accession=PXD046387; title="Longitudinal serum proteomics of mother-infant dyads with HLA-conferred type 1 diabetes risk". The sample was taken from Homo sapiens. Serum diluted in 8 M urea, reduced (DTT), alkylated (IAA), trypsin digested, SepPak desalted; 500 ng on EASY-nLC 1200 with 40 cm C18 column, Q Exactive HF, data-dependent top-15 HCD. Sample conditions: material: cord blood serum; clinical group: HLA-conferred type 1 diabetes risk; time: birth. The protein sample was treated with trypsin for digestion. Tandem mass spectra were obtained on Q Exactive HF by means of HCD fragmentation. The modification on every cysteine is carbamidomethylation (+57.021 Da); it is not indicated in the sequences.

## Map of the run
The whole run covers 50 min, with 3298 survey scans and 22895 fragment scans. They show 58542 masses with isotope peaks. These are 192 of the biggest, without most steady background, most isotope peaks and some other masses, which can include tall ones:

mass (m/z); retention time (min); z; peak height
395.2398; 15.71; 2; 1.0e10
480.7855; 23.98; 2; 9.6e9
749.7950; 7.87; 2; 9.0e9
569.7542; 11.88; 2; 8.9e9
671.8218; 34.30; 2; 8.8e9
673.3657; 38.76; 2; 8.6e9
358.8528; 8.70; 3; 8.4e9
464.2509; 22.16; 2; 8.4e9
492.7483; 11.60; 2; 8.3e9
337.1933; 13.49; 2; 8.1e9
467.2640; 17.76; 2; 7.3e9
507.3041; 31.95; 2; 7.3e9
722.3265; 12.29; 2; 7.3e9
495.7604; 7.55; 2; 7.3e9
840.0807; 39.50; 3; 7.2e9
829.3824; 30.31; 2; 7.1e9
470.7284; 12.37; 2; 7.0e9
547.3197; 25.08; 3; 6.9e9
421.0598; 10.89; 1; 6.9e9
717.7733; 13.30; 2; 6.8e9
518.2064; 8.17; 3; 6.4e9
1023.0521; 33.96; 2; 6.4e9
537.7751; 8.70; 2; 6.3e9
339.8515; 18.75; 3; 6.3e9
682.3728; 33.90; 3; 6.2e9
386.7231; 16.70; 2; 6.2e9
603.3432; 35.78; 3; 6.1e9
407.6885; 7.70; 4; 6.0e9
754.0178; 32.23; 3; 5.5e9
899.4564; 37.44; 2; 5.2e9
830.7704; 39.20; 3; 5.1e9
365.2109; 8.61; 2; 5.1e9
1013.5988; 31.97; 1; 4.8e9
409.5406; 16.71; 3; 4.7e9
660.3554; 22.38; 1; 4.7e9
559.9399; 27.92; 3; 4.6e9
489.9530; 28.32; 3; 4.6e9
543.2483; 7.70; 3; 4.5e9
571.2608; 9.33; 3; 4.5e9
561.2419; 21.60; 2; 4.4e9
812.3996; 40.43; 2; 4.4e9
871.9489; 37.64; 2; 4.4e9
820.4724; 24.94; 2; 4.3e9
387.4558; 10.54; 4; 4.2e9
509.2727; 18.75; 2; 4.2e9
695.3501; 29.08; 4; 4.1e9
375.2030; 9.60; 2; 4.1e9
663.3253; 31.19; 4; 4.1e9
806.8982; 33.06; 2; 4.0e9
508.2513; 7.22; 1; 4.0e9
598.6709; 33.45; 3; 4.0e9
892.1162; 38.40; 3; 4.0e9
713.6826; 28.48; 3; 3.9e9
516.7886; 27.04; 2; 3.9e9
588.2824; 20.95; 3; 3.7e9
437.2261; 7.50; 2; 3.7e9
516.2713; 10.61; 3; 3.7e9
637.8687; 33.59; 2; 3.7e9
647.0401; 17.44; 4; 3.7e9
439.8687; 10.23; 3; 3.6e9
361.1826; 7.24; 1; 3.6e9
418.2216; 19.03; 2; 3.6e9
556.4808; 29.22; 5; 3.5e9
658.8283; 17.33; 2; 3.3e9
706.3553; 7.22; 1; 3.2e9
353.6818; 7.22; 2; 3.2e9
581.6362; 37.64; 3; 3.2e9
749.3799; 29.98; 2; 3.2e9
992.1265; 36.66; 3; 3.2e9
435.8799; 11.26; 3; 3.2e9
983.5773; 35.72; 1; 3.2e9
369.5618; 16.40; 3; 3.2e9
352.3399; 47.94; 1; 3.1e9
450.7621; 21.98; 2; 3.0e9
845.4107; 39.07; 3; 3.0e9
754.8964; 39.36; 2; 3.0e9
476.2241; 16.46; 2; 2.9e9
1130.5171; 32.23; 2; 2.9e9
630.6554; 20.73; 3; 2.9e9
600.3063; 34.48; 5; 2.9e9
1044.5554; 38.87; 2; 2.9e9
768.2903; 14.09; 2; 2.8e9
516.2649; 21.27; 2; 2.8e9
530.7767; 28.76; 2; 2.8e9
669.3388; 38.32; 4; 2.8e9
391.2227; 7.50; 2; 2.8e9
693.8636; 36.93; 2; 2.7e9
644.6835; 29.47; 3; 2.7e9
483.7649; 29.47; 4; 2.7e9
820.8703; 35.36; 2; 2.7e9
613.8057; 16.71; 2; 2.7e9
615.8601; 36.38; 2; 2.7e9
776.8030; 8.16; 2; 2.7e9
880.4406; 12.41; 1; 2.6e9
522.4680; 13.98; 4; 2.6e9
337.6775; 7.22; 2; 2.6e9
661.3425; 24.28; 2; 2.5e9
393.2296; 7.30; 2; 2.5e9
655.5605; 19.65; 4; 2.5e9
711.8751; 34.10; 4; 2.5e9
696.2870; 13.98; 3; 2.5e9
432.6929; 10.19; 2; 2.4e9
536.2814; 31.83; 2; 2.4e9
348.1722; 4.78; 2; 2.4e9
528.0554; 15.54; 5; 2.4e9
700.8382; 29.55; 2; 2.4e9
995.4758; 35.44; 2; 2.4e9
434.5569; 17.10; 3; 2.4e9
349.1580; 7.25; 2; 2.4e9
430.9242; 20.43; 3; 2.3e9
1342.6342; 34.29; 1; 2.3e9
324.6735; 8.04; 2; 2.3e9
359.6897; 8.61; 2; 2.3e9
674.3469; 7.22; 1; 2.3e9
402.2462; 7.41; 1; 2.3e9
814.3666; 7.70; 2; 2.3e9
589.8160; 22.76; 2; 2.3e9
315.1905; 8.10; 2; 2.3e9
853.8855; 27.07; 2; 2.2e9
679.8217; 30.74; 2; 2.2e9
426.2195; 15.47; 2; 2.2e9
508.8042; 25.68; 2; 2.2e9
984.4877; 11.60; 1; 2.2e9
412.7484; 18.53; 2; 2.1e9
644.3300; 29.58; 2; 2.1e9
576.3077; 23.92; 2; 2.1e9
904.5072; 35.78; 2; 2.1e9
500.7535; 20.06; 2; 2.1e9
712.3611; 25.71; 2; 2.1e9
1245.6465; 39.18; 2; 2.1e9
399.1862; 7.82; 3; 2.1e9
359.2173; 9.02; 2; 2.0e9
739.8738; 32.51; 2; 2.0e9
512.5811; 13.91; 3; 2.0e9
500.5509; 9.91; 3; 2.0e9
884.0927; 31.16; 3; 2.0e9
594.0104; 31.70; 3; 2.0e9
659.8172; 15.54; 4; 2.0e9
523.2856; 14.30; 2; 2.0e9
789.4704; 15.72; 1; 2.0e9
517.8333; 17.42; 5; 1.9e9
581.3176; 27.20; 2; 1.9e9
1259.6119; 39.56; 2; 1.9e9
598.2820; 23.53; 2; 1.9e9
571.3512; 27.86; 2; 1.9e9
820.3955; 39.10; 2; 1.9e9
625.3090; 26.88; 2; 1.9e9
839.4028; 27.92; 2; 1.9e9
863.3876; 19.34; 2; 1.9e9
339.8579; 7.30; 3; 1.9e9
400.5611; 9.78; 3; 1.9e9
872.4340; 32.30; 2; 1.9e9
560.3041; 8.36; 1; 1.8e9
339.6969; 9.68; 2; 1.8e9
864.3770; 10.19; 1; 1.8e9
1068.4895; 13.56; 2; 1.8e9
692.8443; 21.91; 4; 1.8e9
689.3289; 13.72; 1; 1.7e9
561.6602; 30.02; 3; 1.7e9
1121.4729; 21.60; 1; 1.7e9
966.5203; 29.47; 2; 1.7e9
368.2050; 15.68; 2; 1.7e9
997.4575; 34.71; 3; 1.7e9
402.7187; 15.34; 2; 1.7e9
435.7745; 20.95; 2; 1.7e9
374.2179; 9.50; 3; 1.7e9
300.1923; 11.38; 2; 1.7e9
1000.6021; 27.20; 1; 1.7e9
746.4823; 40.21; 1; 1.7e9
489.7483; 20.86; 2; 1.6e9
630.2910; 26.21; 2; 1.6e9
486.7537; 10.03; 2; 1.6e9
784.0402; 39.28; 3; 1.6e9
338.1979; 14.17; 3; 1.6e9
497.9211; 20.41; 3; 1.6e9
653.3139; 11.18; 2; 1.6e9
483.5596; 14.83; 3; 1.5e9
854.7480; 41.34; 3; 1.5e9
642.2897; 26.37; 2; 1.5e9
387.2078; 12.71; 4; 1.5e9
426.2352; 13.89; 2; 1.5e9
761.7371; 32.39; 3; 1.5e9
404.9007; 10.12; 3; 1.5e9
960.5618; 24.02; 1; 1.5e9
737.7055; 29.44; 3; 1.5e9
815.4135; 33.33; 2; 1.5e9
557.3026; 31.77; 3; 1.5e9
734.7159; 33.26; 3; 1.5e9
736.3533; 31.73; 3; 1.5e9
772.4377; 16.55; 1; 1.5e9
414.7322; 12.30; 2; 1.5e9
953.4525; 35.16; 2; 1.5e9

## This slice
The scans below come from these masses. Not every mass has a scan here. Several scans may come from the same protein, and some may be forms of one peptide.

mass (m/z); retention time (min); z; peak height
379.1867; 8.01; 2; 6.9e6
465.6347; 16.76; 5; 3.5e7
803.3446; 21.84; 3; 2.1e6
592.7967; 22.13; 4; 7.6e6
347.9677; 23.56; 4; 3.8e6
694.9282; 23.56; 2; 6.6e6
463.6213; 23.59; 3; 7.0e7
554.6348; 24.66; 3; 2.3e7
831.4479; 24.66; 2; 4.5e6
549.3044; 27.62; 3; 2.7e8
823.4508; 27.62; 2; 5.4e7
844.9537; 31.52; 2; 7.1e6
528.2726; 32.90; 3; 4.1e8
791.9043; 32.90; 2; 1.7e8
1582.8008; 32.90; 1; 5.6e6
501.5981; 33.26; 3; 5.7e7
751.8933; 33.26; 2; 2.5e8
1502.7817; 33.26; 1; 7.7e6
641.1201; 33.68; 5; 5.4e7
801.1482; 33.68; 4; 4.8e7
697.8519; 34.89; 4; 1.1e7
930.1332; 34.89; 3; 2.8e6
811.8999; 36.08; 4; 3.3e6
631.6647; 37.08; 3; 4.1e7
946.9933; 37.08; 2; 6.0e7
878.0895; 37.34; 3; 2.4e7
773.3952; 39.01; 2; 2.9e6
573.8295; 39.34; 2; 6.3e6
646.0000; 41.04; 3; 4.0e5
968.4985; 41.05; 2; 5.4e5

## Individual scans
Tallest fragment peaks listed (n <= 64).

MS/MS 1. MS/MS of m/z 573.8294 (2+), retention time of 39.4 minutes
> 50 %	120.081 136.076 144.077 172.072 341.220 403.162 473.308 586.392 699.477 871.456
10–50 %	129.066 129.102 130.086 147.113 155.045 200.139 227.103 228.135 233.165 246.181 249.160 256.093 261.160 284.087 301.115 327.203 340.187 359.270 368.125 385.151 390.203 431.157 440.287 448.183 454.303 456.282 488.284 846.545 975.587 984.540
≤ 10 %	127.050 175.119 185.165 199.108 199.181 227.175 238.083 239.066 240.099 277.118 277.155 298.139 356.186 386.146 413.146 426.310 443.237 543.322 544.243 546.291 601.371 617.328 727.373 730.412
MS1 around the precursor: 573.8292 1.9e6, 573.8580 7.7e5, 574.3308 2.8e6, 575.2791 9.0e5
Annotated peaks: 147.113: y1 +K, 246.181: y2 +V, 359.270: y3 +L, 473.308: y4 +N, 586.392: y5 +I, 699.477: y6 +L, 846.545: y7 +F, 975.587: y8 +E, 172.072: b1 +[Carbamyl]-Q, 301.115: b2 +E, 448.183: b3 +F, 129.102: y1-H2O, 130.086: y1-NH3, 456.282: y4-NH3, 284.087: b2-NH3, 431.157: b3-NH3, 544.243: b4-NH3, 144.077: a1, 199.181: internal LI-CO, 200.139: internal IN-CO, 227.175: internal LI, 228.135: internal IN, 233.165: internal FL-CO, 261.160: internal FL, 277.118: internal EF, 327.203: internal NLV, 341.220: internal LIN, 390.203: internal EFL, 440.287: internal INLV, 454.303: internal LINL, 488.284: internal FLIN, 120.081: immonium F
First choice: [Carbamyl]-QEFLINLVK
Posterior probability: 0.80
Protein: Alpha-fetoprotein (AFP, P02771), if the peptide is right

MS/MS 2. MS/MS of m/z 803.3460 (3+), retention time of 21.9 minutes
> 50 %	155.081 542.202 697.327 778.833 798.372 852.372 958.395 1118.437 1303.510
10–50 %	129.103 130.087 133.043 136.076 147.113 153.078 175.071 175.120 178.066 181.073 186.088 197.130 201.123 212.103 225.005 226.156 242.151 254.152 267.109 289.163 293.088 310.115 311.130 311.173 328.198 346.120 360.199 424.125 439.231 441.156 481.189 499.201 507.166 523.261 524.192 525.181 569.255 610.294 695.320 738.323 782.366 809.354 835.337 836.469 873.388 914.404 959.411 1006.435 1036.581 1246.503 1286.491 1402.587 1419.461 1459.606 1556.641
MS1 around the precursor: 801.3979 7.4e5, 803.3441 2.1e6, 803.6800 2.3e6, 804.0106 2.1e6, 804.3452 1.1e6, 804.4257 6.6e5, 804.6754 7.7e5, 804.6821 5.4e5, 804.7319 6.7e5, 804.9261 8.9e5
Annotated peaks: 175.120: y1 +R, 289.163: y2 +N, 360.199: y3 +A, 523.261: y4 +Y, 610.294: y5 +S, 697.327: y6 +S, 798.372: y7 +T, 958.395: y8 +C, 1118.437: y9 +C, 1246.503: y10 +Q, 1303.510: y11 +G, 1402.587: y12 +V, 1459.606: y13 +G, 1556.641: y14 +P, 778.833: y14^2, 181.073: b1 +[Carbamyl]-H, 310.115: b2 +E, 441.156: b3 +M, 542.202: b4 +T, 738.323: b6 +PV, 852.372: b7 +N, 1006.435: b9 +PG, 1286.491: y11-NH3, 524.192: b4-H2O, 311.130: b5-H2O^2, 835.337: b7-NH3, 153.078: a1, 155.081: internal PG, 175.071: internal SS, 186.088: internal GQ, 197.130: internal PV, 212.103: internal NP, 254.152: internal PGV, 311.173: internal PVN, 346.120: internal GQC, 439.231: internal PGVGQ, 133.043: immonium C(cam), 136.076: immonium Y
First choice: [Carbamyl]-HEMTPVNPGVGQCCTSSYANR
Posterior probability: 0.90
Protein: Alpha-fetoprotein (AFP, P02771)

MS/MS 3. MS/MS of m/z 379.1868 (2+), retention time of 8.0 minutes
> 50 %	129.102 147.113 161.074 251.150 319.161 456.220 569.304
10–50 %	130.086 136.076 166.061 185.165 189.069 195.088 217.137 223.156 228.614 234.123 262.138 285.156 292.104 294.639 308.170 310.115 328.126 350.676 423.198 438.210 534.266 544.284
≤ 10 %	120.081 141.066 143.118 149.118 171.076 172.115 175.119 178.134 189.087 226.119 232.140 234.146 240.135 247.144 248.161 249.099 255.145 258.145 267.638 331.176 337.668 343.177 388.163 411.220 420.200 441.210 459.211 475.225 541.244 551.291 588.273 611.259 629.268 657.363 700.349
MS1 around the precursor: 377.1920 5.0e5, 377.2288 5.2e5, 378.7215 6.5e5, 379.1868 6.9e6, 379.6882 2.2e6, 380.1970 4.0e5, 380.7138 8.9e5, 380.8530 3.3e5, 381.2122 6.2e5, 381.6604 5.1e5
Annotated peaks: 147.113: y1 +K, 262.138: y2 +D, 319.161: y3 +G, 456.220: y4 +H, 228.614: y4^2, 569.304: y5 +L, 285.156: y5^2, 700.349: y6 +M, 350.676: y6^2, 189.069: b2 +GM, 611.259: b6, 129.102: y1-H2O, 130.086: y1-NH3, 438.210: y4-H2O, 551.291: y5-H2O, 161.074: a2, 195.088: internal HG, 223.156: internal LH-CO, 251.150: internal LH, 308.170: internal LHG, 310.115: internal HGD, 423.198: internal LHGD
First choice: GMLHGDK
Posterior probability: 0.99
Protein: Beta-2-glycoprotein 1 (APOH, P02749)

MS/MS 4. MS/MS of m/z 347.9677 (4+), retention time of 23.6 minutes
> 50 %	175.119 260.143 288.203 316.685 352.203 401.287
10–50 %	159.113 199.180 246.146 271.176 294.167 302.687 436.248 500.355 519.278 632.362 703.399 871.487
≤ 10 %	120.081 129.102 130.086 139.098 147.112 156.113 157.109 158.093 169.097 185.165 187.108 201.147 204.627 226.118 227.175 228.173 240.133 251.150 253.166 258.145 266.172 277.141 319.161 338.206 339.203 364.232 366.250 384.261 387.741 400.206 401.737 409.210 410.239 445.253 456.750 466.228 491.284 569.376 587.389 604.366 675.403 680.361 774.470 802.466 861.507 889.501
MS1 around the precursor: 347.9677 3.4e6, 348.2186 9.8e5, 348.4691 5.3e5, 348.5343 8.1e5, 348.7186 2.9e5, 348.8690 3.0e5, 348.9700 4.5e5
Annotated peaks: 175.119: y1 +R, 288.203: y2 +L, 401.287: y3 +I, 201.147: y3^2, 500.355: y4 +V, 587.389: y5 +S, 294.167: b2 +RH, 519.278: b4 +PQ, 260.143: b4^2, 632.362: b5 +L, 316.685: b5^2, 703.399: b6 +A, 352.203: b6^2, 802.466: b7 +V, 401.737: b7^2, 889.501: b8 +S, 445.253: b8^2, 157.109: y1-H2O, 158.093: y1-NH3, 271.176: y2-NH3, 384.261: y3-NH3, 569.376: y5-H2O, 277.141: b2-NH3, 187.108: b3-H2O^2, 871.487: b8-H2O, 436.248: b8-H2O^2, 266.172: a2, 491.284: a4, 604.366: a5, 675.403: a6, 774.470: a7, 861.507: a8, 199.180: internal IL-CO, 226.118: internal PQ, 227.175: internal IL, 240.133: internal AVS-H2O, 258.145: internal AVS, 339.203: internal PQL, 410.239: internal PQLA
First choice: RHPQLAVSVILR
Posterior probability: 0.99
Protein: Alpha-fetoprotein (AFP, P02771)

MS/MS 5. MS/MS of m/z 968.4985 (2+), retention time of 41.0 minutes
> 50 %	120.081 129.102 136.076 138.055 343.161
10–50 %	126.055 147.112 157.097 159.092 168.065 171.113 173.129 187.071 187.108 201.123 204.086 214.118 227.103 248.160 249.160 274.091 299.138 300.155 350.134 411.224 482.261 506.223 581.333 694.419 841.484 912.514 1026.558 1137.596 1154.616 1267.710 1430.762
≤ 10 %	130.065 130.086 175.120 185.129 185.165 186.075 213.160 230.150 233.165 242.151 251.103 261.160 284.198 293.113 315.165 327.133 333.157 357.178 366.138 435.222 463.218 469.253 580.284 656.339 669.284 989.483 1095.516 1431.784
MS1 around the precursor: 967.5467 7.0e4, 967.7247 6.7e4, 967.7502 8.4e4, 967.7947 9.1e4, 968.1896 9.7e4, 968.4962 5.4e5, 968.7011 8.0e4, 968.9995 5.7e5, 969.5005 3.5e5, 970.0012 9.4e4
Annotated peaks: 147.112: y1 +K, 248.160: y2 +T, 411.224: y3 +Y, 482.261: y4 +A, 581.333: y5 +V, 694.419: y6 +L, 841.484: y7 +F, 912.514: y8 +A, 1026.558: y9 +N, 1154.616: y10 +Q, 1267.710: y11 +L, 1430.762: y12 +Y, 157.097: b1 +[Carbamyl]-L, 214.118: b2 +G, 343.161: b3 +E, 506.223: b4 +Y, 669.284: b5 +Y, 1095.516: b9, 130.086: y1-NH3, 230.150: y2-H2O, 1137.596: y10-NH3, 129.102: a1, 315.165: a3, 171.113: internal VA, 185.165: internal LV-CO, 187.071: internal GE, 213.160: internal LV, 233.165: internal FL-CO, 242.151: internal LQ, 261.160: internal FL, 284.198: internal LVA, 293.113: internal EY, 299.138: internal YY-CO, 327.133: internal YY, 333.157: internal NAF, 350.134: internal GEY, 435.222: internal VAYT, 120.081: immonium F, 136.076: immonium Y
First choice: [Carbamyl]-LGEYYLQNAFLVAYTK
Posterior probability: 0.90
Protein: Alpha-fetoprotein (AFP, P02771)

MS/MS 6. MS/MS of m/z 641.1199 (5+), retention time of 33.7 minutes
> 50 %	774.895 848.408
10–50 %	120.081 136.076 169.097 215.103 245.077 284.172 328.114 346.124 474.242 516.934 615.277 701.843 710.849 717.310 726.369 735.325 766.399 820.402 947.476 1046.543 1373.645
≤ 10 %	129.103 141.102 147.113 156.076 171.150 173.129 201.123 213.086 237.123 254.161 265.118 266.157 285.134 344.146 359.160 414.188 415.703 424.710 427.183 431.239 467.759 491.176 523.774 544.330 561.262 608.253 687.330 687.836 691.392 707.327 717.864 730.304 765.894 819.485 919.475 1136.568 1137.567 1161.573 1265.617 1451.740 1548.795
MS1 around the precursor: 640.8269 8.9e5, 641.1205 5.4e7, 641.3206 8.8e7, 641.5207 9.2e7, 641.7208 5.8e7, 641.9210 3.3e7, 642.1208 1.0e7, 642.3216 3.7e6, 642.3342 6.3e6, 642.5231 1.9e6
Annotated peaks: 147.113: y1 +K, 284.172: y2 +H, 431.239: y3 +F, 544.330: y4 +I, 691.392: y5 +F, 819.485: y6 +K, 467.759: y7^2 +D, 1136.568: y9 +SD, 1451.740: y12 +PAF, 726.369: y12^2, 1548.795: y13 +P, 774.895: y13^2, 516.934: y13^3, 254.161: b2 +RP, 414.188: b3 +C, 561.262: b4 +F, 735.325: b6 +SS, 848.408: b7 +L, 424.710: b7^2, 947.476: b8 +V, 474.242: b8^2, 1046.543: b9 +V, 523.774: b9^2, 1161.573: b10 +D, 129.103: y1-H2O, 1265.617: y10-H2O, 717.864: y12-NH3^2, 765.894: y13-H2O^2, 717.310: b6-H2O, 359.160: b6-H2O^2, 415.703: b7-H2O^2, 1373.645: b12-H2O, 687.330: b12-H2O^2, 707.327: a6, 919.475: a8, 141.102: internal PA-CO, 169.097: internal PA, 173.129: internal SL-CO, 201.123: internal SL, 215.103: internal VD, 237.123: internal TY-CO, 245.077: internal DE, 265.118: internal TY, 285.134: internal FH, 328.114: internal DET-H2O, 344.146: internal VDE, 346.124: internal DET, 615.277: internal PPAFSD, 120.081: immonium F, 136.076: immonium Y, 687.836: b12-H2O^2 iso1, 766.399: y13-H2O^2 iso1, 1137.567: y9 iso1
First choice: RPCFSSLVVDETYVPPAFSDDKFIFHK
Posterior probability: 0.99
Protein: Alpha-fetoprotein (AFP, P02771)

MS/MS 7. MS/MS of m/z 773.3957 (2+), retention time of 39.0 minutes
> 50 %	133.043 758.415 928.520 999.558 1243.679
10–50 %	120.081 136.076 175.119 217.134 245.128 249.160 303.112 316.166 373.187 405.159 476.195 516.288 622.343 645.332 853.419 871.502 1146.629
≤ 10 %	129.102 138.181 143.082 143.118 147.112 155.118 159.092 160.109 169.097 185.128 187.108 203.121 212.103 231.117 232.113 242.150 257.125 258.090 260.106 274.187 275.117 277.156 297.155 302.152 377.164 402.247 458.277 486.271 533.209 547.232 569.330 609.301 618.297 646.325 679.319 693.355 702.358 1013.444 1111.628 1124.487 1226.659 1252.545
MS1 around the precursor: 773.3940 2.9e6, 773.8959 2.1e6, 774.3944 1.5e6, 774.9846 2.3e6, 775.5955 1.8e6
Annotated peaks: 175.119: y1 +R, 274.187: y2 +V, 402.247: y4 +GA, 516.288: y5 +N, 645.332: y6 +E, 758.415: y7 +L, 871.502: y8 +I, 928.520: y9 +G, 999.558: y10 +A, 1146.629: y11 +F, 1243.679: y12 +P, 622.343: y12^2, 702.358: y13^2 +C, 143.082: b1 +[Carbamyl]-V, 303.112: b2 +C, 547.232: b4 +PF, 1226.659: y12-NH3, 693.355: y13-H2O^2, 275.117: a2, 217.134: internal PF-CO, 242.150: internal AGI, 245.128: internal PF, 258.090: internal CP, 316.166: internal PFA, 373.187: internal PFAG, 405.159: internal CPF, 476.195: internal CPFA, 486.271: internal PFAGI, 120.081: immonium F, 133.043: immonium C(cam)
First choice: [Carbamyl]-VCPFAGILENGAVR
Posterior probability: 0.85
Protein: Beta-2-glycoprotein 1 (APOH, P02749)

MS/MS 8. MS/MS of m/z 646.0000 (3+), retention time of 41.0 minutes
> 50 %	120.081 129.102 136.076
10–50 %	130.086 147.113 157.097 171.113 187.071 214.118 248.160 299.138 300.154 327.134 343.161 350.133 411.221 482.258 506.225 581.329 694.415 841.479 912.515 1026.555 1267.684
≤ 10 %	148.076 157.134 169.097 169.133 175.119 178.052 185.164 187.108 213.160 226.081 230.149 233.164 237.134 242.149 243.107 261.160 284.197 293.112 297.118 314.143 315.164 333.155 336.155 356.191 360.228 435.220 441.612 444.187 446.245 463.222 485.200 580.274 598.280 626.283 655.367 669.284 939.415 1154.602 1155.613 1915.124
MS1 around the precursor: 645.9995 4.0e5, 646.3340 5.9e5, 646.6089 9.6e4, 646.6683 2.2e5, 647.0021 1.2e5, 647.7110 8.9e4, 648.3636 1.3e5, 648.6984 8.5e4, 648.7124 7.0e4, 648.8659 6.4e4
The same neutral mass as scan 5, at another charge and at about the same time. Recurring here: scan 5's y4, y5, y6, y7, y8, y9, y10 and y11.
Annotated peaks: 147.113: y1 +K, 248.160: y2 +T, 411.221: y3 +Y, 482.258: y4 +A, 581.329: y5 +V, 694.415: y6 +L, 841.479: y7 +F, 912.515: y8 +A, 1026.555: y9 +N, 1154.602: y10 +Q, 1267.684: y11 +L, 157.097: b1 +[Carbamyl]-L, 214.118: b2 +G, 343.161: b3 +E, 506.225: b4 +Y, 669.284: b5 +Y, 130.086: y1-NH3, 230.149: y2-H2O, 129.102: a1, 315.164: a3, 171.113: internal VA, 185.164: internal LV-CO, 187.071: internal GE, 213.160: internal LV, 233.164: internal FL-CO, 242.149: internal LQ, 243.107: internal QN, 261.160: internal FL, 284.197: internal LVA, 293.112: internal EY, 299.138: internal YY-CO, 314.143: internal QNA, 327.134: internal YY, 333.155: internal NAF, 336.155: internal AYT, 350.133: internal GEY, 356.191: internal LQN, 360.228: internal FLV, 435.220: internal VAYT, 120.081: immonium F, 136.076: immonium Y, 1155.613: y10 iso1
First choice: [Carbamyl]-LGEYYLQNAFLVAYTK
Posterior probability: 0.90
Protein: Alpha-fetoprotein (AFP, P02771)

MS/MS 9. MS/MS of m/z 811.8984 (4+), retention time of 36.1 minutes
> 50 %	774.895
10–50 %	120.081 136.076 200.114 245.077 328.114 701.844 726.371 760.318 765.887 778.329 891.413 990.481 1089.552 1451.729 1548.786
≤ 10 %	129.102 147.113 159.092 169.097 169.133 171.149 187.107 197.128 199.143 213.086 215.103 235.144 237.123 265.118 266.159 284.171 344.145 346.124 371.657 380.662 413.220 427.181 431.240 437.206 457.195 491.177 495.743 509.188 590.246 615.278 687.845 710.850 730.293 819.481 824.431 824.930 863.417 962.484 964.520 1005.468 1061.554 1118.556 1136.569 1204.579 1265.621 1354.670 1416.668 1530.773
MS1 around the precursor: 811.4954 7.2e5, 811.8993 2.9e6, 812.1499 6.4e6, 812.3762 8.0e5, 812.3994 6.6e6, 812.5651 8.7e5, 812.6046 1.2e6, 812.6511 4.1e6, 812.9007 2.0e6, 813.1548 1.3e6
Against scan 6, the neutral mass is about 43.00 Da heavier. Recurring here: scan 6's y2, y3, y6, y9, y12, y12^2, y13 and y13^2. Moved by the same mass, divided by the ion's charge: that scan's b3 to 457.195, b6 to 778.329, b7 to 891.413, b8 to 990.481, b8^2 to 495.743.
Annotated peaks: 147.113: y1 +K, 284.171: y2 +H, 431.240: y3 +F, 819.481: y6 +KFI, 1136.569: y9 +SDD, 1354.670: y11 +AF, 1451.729: y12 +P, 726.371: y12^2, 1548.786: y13 +P, 774.895: y13^2, 824.431: y14^2 +V, 200.114: b1 +[Carbamyl]-R, 457.195: b3 +PC, 778.329: b6 +FSS, 891.413: b7 +L, 990.481: b8 +V, 495.743: b8^2, 1089.552: b9 +V, 1204.579: b10 +D, 129.102: y1-H2O, 266.159: y2-H2O, 1118.556: y9-H2O, 1265.621: y10-H2O, 1530.773: y13-H2O, 765.887: y13-H2O^2, 760.318: b6-H2O, 380.662: b6-H2O^2, 437.206: b7-H2O^2, 1416.668: b12-H2O, 863.417: a7, 962.484: a8, 1061.554: a9, 169.097: internal PA, 169.133: internal VP-CO, 171.149: internal VV-CO, 187.107: internal VD-CO, 197.128: internal VP, 199.143: internal VV, 215.103: internal VD, 237.123: internal TY-CO, 245.077: internal DE, 265.118: internal TY, 328.114: internal DET-H2O, 344.145: internal VDE, 346.124: internal DET, 413.220: internal PPAF, 509.188: internal DETY, 615.278: internal PPAFSD, 120.081: immonium F, 136.076: immonium Y, 824.930: y14^2 iso1
First choice: [Carbamyl]-RPCFSSLVVDETYVPPAFSDDKFIFHK
Posterior probability: 0.85
Protein: Alpha-fetoprotein (AFP, P02771)

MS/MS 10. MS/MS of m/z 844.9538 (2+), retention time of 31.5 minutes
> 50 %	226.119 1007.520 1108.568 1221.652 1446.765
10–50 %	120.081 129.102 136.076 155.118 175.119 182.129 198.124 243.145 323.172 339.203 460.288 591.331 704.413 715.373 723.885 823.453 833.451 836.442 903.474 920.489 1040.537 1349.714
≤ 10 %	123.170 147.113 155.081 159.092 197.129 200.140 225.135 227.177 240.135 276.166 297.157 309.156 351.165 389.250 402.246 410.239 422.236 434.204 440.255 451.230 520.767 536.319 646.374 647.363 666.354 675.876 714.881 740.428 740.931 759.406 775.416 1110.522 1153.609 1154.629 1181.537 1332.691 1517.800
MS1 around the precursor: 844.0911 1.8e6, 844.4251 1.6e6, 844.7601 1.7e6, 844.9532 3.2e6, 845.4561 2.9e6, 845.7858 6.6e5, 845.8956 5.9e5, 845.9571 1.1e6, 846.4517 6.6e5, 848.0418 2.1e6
Annotated peaks: 175.119: y1 +R, 276.166: y2 +T, 389.250: y3 +I, 460.288: y4 +A, 591.331: y5 +M, 704.413: y6 +L, 833.451: y7 +E, 920.489: y8 +S, 1007.520: y9 +S, 1108.568: y10 +T, 1221.652: y11 +L, 1349.714: y12 +Q, 1446.765: y13 +P, 723.885: y13^2, 1517.800: y14 +A, 759.406: y14^2, 243.145: b2 +[Carbamyl]-KA, 1332.691: y12-NH3, 666.354: y12-H2O^2, 714.881: y13-H2O^2, 715.373: y13-NH3^2, 225.135: b2-H2O, 226.119: b2-NH3, 323.172: b3-NH3, 451.230: b4-NH3, 836.442: precursor-NH3^2, 297.157: internal APQ, 339.203: internal PQL, 410.239: internal APQL
First choice: [Carbamyl]-KAPQLTSSELMAITR
Posterior probability: 0.85
Protein: Alpha-fetoprotein (AFP, P02771)

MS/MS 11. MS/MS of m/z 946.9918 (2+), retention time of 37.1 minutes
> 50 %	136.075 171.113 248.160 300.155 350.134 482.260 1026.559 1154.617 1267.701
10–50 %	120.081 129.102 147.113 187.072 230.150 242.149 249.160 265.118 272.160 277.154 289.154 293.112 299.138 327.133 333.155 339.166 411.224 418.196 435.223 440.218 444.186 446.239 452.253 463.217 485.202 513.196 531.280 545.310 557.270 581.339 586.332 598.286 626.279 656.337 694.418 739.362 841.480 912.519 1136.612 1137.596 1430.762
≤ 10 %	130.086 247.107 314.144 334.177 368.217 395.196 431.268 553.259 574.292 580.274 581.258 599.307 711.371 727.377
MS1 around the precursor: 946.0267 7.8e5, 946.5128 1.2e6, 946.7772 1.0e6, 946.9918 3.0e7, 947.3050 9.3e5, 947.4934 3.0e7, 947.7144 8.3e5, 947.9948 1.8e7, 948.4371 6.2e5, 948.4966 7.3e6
Compared with scan 8, this peptide measures about 43.01 Da lighter. The peaks in common include that scan's y3, y4, y6, y7, y8, y9, y10 and y11. Shifted by that mass: that scan's b2 to 171.113, b3 to 300.155, b4 to 463.217, b5 to 626.279.
Annotated peaks: 147.113: y1 +K, 248.160: y2 +T, 411.224: y3 +Y, 482.260: y4 +A, 694.418: y6 +LV, 841.480: y7 +F, 912.519: y8 +A, 1026.559: y9 +N, 1154.617: y10 +Q, 1267.701: y11 +L, 1430.762: y12 +Y, 171.113: b2 +LG, 300.155: b3 +E, 463.217: b4 +Y, 626.279: b5 +Y, 739.362: b6 +L, 129.102: y1-H2O, 130.086: y1-NH3, 230.150: y2-H2O, 1136.612: y10-H2O, 1137.596: y10-NH3, 272.160: a3, 435.223: a4, 598.286: a5, 711.371: a6, 187.072: internal GE, 242.149: internal LQ, 247.107: internal YT-H2O, 249.160: internal YL-CO, 265.118: internal YT, 277.154: internal YL, 293.112: internal EY, 299.138: internal YY-CO, 314.144: internal QNA, 327.133: internal YY, 333.155: internal NAF, 334.177: internal VAY, 350.134: internal GEY, 431.268: internal AFLV, 440.218: internal YYL, 446.239: internal NAFL, 513.196: internal GEYY, 120.081: immonium F, 136.075: immonium Y
First choice: LGEYYLQNAFLVAYTK
Posterior probability: 0.99
Protein: Alpha-fetoprotein (AFP, P02771)

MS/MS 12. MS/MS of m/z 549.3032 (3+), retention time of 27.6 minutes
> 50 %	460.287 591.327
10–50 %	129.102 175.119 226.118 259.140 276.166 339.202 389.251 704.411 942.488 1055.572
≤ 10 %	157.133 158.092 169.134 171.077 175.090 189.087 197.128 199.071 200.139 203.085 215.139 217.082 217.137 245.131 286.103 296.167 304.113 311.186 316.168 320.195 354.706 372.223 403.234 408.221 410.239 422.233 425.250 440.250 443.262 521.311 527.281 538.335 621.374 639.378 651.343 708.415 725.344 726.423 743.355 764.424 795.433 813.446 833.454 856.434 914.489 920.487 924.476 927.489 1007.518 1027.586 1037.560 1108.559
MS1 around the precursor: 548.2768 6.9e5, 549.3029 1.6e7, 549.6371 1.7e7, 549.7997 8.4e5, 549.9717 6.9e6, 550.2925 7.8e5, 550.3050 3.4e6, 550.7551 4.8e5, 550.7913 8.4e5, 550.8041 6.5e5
Against scan 10, the neutral mass is about 43.01 Da lighter. Shared peaks include scan 10's y3, y4, y5, y6, y7, y8, y9 and y10. Moved by the same mass: that scan's b2 to 200.139.
Annotated peaks: 175.119: y1 +R, 276.166: y2 +T, 389.251: y3 +I, 460.287: y4 +A, 591.327: y5 +M, 296.167: y5^2, 704.411: y6 +L, 833.454: y7 +E, 920.487: y8 +S, 1007.518: y9 +S, 1108.559: y10 +T, 200.139: b2 +KA, 425.250: b4 +PQ, 538.335: b5 +L, 639.378: b6 +T, 320.195: b6^2, 813.446: b8 +SS, 942.488: b9 +E, 1055.572: b10 +L, 158.092: y1-NH3, 259.140: y2-NH3, 372.223: y3-NH3, 443.262: y4-NH3, 408.221: b4-NH3, 521.311: b5-NH3, 621.374: b6-H2O, 311.186: b6-H2O^2, 354.706: b7-H2O^2, 795.433: b8-H2O, 924.476: b9-H2O, 1037.560: b10-H2O, 914.489: a9, 171.077: internal TS-H2O, 175.090: internal MA-CO, 189.087: internal TS, 197.128: internal LT-H2O, 199.071: internal SE-H2O, 203.085: internal MA, 215.139: internal LT, 217.082: internal SE, 217.137: internal LM-CO, 226.118: internal PQ, 245.131: internal LM, 286.103: internal SSE-H2O, 304.113: internal SSE, 316.168: internal LMA, 339.202: internal PQL, 410.239: internal APQL, 440.250: internal PQLT, 527.281: internal PQLTS
First choice: KAPQLTSSELMAITR
Posterior probability: 0.99
Protein: Alpha-fetoprotein (AFP, P02771)

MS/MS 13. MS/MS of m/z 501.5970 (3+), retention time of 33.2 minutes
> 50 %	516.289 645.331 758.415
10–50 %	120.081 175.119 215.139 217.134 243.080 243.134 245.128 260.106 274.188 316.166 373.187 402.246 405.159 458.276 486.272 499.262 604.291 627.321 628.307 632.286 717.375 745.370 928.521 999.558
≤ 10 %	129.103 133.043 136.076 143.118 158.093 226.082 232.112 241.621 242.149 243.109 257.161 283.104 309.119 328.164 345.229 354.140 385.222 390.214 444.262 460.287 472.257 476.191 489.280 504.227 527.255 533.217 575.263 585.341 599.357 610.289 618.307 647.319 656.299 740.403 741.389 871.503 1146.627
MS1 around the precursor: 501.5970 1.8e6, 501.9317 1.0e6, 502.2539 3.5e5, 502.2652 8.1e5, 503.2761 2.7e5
Relative to scan 7, the neutral mass is about 43.01 Da lighter. Recurring here: scan 7's y4, y5, y6, y7, y8, y9, y10 and y11. Moved by the same mass: scan 7's b2 to 260.106, b4 to 504.227.
Annotated peaks: 175.119: y1 +R, 274.188: y2 +V, 345.229: y3 +A, 402.246: y4 +G, 516.289: y5 +N, 645.331: y6 +E, 758.415: y7 +L, 871.503: y8 +I, 928.521: y9 +G, 999.558: y10 +A, 1146.627: y11 +F, 260.106: b2 +VC, 504.227: b4 +PF, 575.263: b5 +A, 632.286: b6 +G, 745.370: b7 +I, 158.093: y1-NH3, 257.161: y2-NH3, 385.222: y4-NH3, 499.262: y5-NH3, 627.321: y6-H2O, 628.307: y6-NH3, 740.403: y7-H2O, 741.389: y7-NH3, 232.112: a2, 604.291: a6, 717.375: a7, 215.139: internal LE-CO, 217.134: internal PF-CO, 242.149: internal AGI, 243.109: internal NGA, 243.134: internal LE, 245.128: internal PF, 316.166: internal PFA, 373.187: internal PFAG, 405.159: internal CPF, 486.272: internal PFAGI, 599.357: internal PFAGIL, 120.081: immonium F, 133.043: immonium C(cam)
First choice: VCPFAGILENGAVR
Posterior probability: 0.99
Protein: Beta-2-glycoprotein 1 (APOH, P02749)

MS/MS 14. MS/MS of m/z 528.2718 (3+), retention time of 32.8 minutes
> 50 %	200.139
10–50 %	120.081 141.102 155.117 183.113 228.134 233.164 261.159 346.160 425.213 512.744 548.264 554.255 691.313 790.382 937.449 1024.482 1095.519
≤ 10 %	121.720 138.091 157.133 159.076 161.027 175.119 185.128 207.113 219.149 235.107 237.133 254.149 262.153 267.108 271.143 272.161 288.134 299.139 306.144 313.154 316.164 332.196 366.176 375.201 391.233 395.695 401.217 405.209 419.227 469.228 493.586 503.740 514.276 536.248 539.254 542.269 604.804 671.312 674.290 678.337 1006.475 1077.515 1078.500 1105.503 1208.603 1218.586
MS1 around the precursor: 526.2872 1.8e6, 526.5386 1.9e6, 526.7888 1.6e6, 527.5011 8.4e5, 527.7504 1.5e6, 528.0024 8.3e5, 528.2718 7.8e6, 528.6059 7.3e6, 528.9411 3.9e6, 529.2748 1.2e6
Annotated peaks: 175.119: y1 +R, 262.153: y2 +S, 425.213: y3 +Y, 554.255: y4 +E, 691.313: y5 +H, 346.160: y5^2, 790.382: y6 +V, 395.695: y6^2, 937.449: y7 +F, 469.228: y7^2, 1024.482: y8 +S, 512.744: y8^2, 1095.519: y9 +A, 548.264: y9^2, 1208.603: y10 +L, 604.804: y10^2, 678.337: y11^2 +F, 228.134: b2 +NI, 375.201: b3 +F, 536.248: y4-H2O, 674.290: y5-NH3, 1006.475: y8-H2O, 503.740: y8-H2O^2, 1077.515: y9-H2O, 1078.500: y9-NH3, 539.254: y9-H2O^2, 200.139: a2, 157.133: internal LA-CO, 159.076: internal AS, 185.128: internal LA, 207.113: internal SF-CO, 233.164: internal IF-CO, 235.107: internal SF, 237.133: internal VH, 254.149: internal LAS-H2O, 261.159: internal IF, 267.108: internal HE, 272.161: internal LAS, 288.134: internal ASF-H2O, 306.144: internal ASF, 332.196: internal FLA, 366.176: internal VHE, 405.209: internal ASFV, 419.227: internal FLAS, 120.081: immonium F
First choice: NIFLASFVHEYSR
Posterior probability: 0.99
Protein: Alpha-fetoprotein (AFP, P02771)

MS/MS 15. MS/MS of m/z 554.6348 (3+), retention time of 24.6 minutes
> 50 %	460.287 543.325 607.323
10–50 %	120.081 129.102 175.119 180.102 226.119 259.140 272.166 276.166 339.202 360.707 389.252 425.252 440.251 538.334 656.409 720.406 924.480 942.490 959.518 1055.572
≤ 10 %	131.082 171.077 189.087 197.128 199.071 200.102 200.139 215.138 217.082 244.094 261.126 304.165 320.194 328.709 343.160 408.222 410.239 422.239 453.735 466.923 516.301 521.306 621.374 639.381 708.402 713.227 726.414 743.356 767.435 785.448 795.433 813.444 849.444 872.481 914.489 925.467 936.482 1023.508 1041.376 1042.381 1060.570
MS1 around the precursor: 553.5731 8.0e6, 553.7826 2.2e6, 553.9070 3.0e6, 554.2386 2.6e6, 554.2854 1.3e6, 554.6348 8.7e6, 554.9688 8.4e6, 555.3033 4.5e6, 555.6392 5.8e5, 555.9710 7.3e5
Against scan 12, this peptide measures about 15.99 Da heavier. Recurring here: that scan's b6^2, b8, b9, b10, y1, y2, y3 and y4. Moved by the same mass, divided by the ion's charge: that scan's y5 to 607.323, y5^2 to 304.165, y6 to 720.406, y7 to 849.444, y8 to 936.482.
Annotated peaks: 175.119: y1 +R, 276.166: y2 +T, 389.252: y3 +I, 460.287: y4 +A, 607.323: y5 +M[Oxidation], 304.165: y5^2, 720.406: y6 +L, 360.707: y6^2, 849.444: y7 +E, 936.482: y8 +S, 1023.508: y9 +S, 200.139: b2 +KA, 425.252: b4 +PQ, 538.334: b5 +L, 639.381: b6 +T, 320.194: b6^2, 726.414: b7 +S, 813.444: b8 +S, 942.490: b9 +E, 1055.572: b10 +L, 259.140: y2-NH3, 543.325: y5-CH4SO, 272.166: y5-CH4SO^2, 656.409: y6-CH4SO, 328.709: y6-CH4SO^2, 872.481: y8-CH4SO, 959.518: y9-CH4SO, 1060.570: y10-CH4SO, 408.222: b4-NH3, 521.306: b5-NH3, 621.374: b6-H2O, 708.402: b7-H2O, 795.433: b8-H2O, 924.480: b9-H2O, 925.467: b9-NH3, 785.448: a8, 914.489: a9, 171.077: internal TS-H2O, 189.087: internal TS, 197.128: internal LT-H2O, 199.071: internal SE-H2O, 215.138: internal LT, 217.082: internal SE, 226.119: internal PQ, 261.126: internal LM[Oxidation], 339.202: internal PQL, 410.239: internal APQL, 440.251: internal PQLT
First choice: KAPQLTSSELM[Oxidation]AITR
Posterior probability: 0.99
Protein: Alpha-fetoprotein (AFP, P02771)

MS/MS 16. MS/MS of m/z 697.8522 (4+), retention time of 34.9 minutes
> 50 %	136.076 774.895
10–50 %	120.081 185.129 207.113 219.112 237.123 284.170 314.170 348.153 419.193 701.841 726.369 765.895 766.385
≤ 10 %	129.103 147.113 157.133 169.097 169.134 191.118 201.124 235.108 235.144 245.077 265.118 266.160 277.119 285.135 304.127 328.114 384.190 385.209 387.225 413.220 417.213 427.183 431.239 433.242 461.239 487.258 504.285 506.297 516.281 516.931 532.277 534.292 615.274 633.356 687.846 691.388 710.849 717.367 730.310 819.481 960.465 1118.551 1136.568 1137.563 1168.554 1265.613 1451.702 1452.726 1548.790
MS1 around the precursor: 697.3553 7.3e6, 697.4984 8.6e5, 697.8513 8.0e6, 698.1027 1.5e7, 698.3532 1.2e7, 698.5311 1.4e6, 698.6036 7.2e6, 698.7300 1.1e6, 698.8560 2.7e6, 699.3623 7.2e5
Against scan 6, this peptide measures about 413.18 Da lighter. Shared peaks include that scan's y3, y5, y6, y9, y12^2, y13, y13^2 and y13^3. Shifted by that mass: scan 6's b8 to 534.292 (b5 here), b9 to 633.356 (b6 here).
Annotated peaks: 147.113: y1 +K, 284.170: y2 +H, 431.239: y3 +F, 691.388: y5 +FI, 819.481: y6 +K, 1136.568: y9 +SDD, 726.369: y12^2 +PAF, 1548.790: y13 +P, 774.895: y13^2, 516.931: y13^3, 235.108: b2 +FS, 534.292: b5 +SLV, 633.356: b6 +V, 129.103: y1-H2O, 266.160: y2-H2O, 1118.551: y9-H2O, 1265.613: y10-H2O, 717.367: y12-H2O^2, 765.895: y13-H2O^2, 766.385: y13-NH3^2, 304.127: b3-H2O, 417.213: b4-H2O, 516.281: b5-H2O, 960.465: b9-H2O, 207.113: a2, 506.297: a5, 169.097: internal PA, 191.118: internal AF-CO, 201.124: internal SL, 219.112: internal AF, 237.123: internal TY-CO, 245.077: internal DE, 265.118: internal TY, 285.135: internal FH, 314.170: internal VVD, 387.225: internal SSLV, 413.220: internal PPAF, 461.239: internal TYVP, 615.274: internal PPAFSD, 120.081: immonium F, 136.076: immonium Y, 1137.563: y9 iso1
First choice: FSSLVVDETYVPPAFSDDKFIFHK
Posterior probability: 0.90
Protein: Alpha-fetoprotein (AFP, P02771)

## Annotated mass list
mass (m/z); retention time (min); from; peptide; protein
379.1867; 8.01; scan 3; GMLHGDK; APOH
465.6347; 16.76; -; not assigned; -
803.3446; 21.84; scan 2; [Carbamyl]-HEMTPVNPGVGQCCTSSYANR; AFP
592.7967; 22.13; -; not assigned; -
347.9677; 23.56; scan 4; RHPQLAVSVILR; AFP
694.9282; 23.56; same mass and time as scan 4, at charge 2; RHPQLAVSVILR; AFP
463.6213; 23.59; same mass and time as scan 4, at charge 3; RHPQLAVSVILR; AFP
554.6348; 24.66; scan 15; KAPQLTSSELM[Oxidation]AITR; AFP
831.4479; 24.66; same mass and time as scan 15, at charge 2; KAPQLTSSELM[Oxidation]AITR; AFP
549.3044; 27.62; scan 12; KAPQLTSSELMAITR; AFP
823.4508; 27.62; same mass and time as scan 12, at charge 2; KAPQLTSSELMAITR; AFP
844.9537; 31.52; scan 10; [Carbamyl]-KAPQLTSSELMAITR; AFP
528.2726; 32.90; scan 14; NIFLASFVHEYSR; AFP
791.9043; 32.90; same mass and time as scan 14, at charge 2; NIFLASFVHEYSR; AFP
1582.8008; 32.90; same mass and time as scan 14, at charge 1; NIFLASFVHEYSR; AFP
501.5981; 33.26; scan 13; VCPFAGILENGAVR; APOH
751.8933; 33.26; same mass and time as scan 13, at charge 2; VCPFAGILENGAVR; APOH
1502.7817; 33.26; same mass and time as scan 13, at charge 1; VCPFAGILENGAVR; APOH
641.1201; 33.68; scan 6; RPCFSSLVVDETYVPPAFSDDKFIFHK; AFP
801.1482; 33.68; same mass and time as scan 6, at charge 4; RPCFSSLVVDETYVPPAFSDDKFIFHK; AFP
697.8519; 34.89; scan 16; FSSLVVDETYVPPAFSDDKFIFHK; AFP
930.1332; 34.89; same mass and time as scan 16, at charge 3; FSSLVVDETYVPPAFSDDKFIFHK; AFP
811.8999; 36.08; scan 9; [Carbamyl]-RPCFSSLVVDETYVPPAFSDDKFIFHK; AFP
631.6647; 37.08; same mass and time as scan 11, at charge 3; LGEYYLQNAFLVAYTK; AFP
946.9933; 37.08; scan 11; LGEYYLQNAFLVAYTK; AFP
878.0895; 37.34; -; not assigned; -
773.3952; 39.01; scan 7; [Carbamyl]-VCPFAGILENGAVR; APOH
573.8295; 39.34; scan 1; [Carbamyl]-QEFLINLVK (uncertain); AFP, if the peptide is right
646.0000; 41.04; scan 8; [Carbamyl]-LGEYYLQNAFLVAYTK; AFP
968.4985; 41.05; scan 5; [Carbamyl]-LGEYYLQNAFLVAYTK; AFP

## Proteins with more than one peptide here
- Scans 2, 4, 5, 6, 8, 9, 10, 11, 12, 14, 15 and 16: 7 peptides of Alpha-fetoprotein (AFP, P02771). These scans cover residues 348-372, 422-452 and 488-535 of its 609 residues. Scan 1 may belong here too.
- Scans 3, 7 and 13: 2 peptides of Beta-2-glycoprotein 1 (APOH, P02749). These scans cover residues 83-96 and 289-295 of its 345 residues.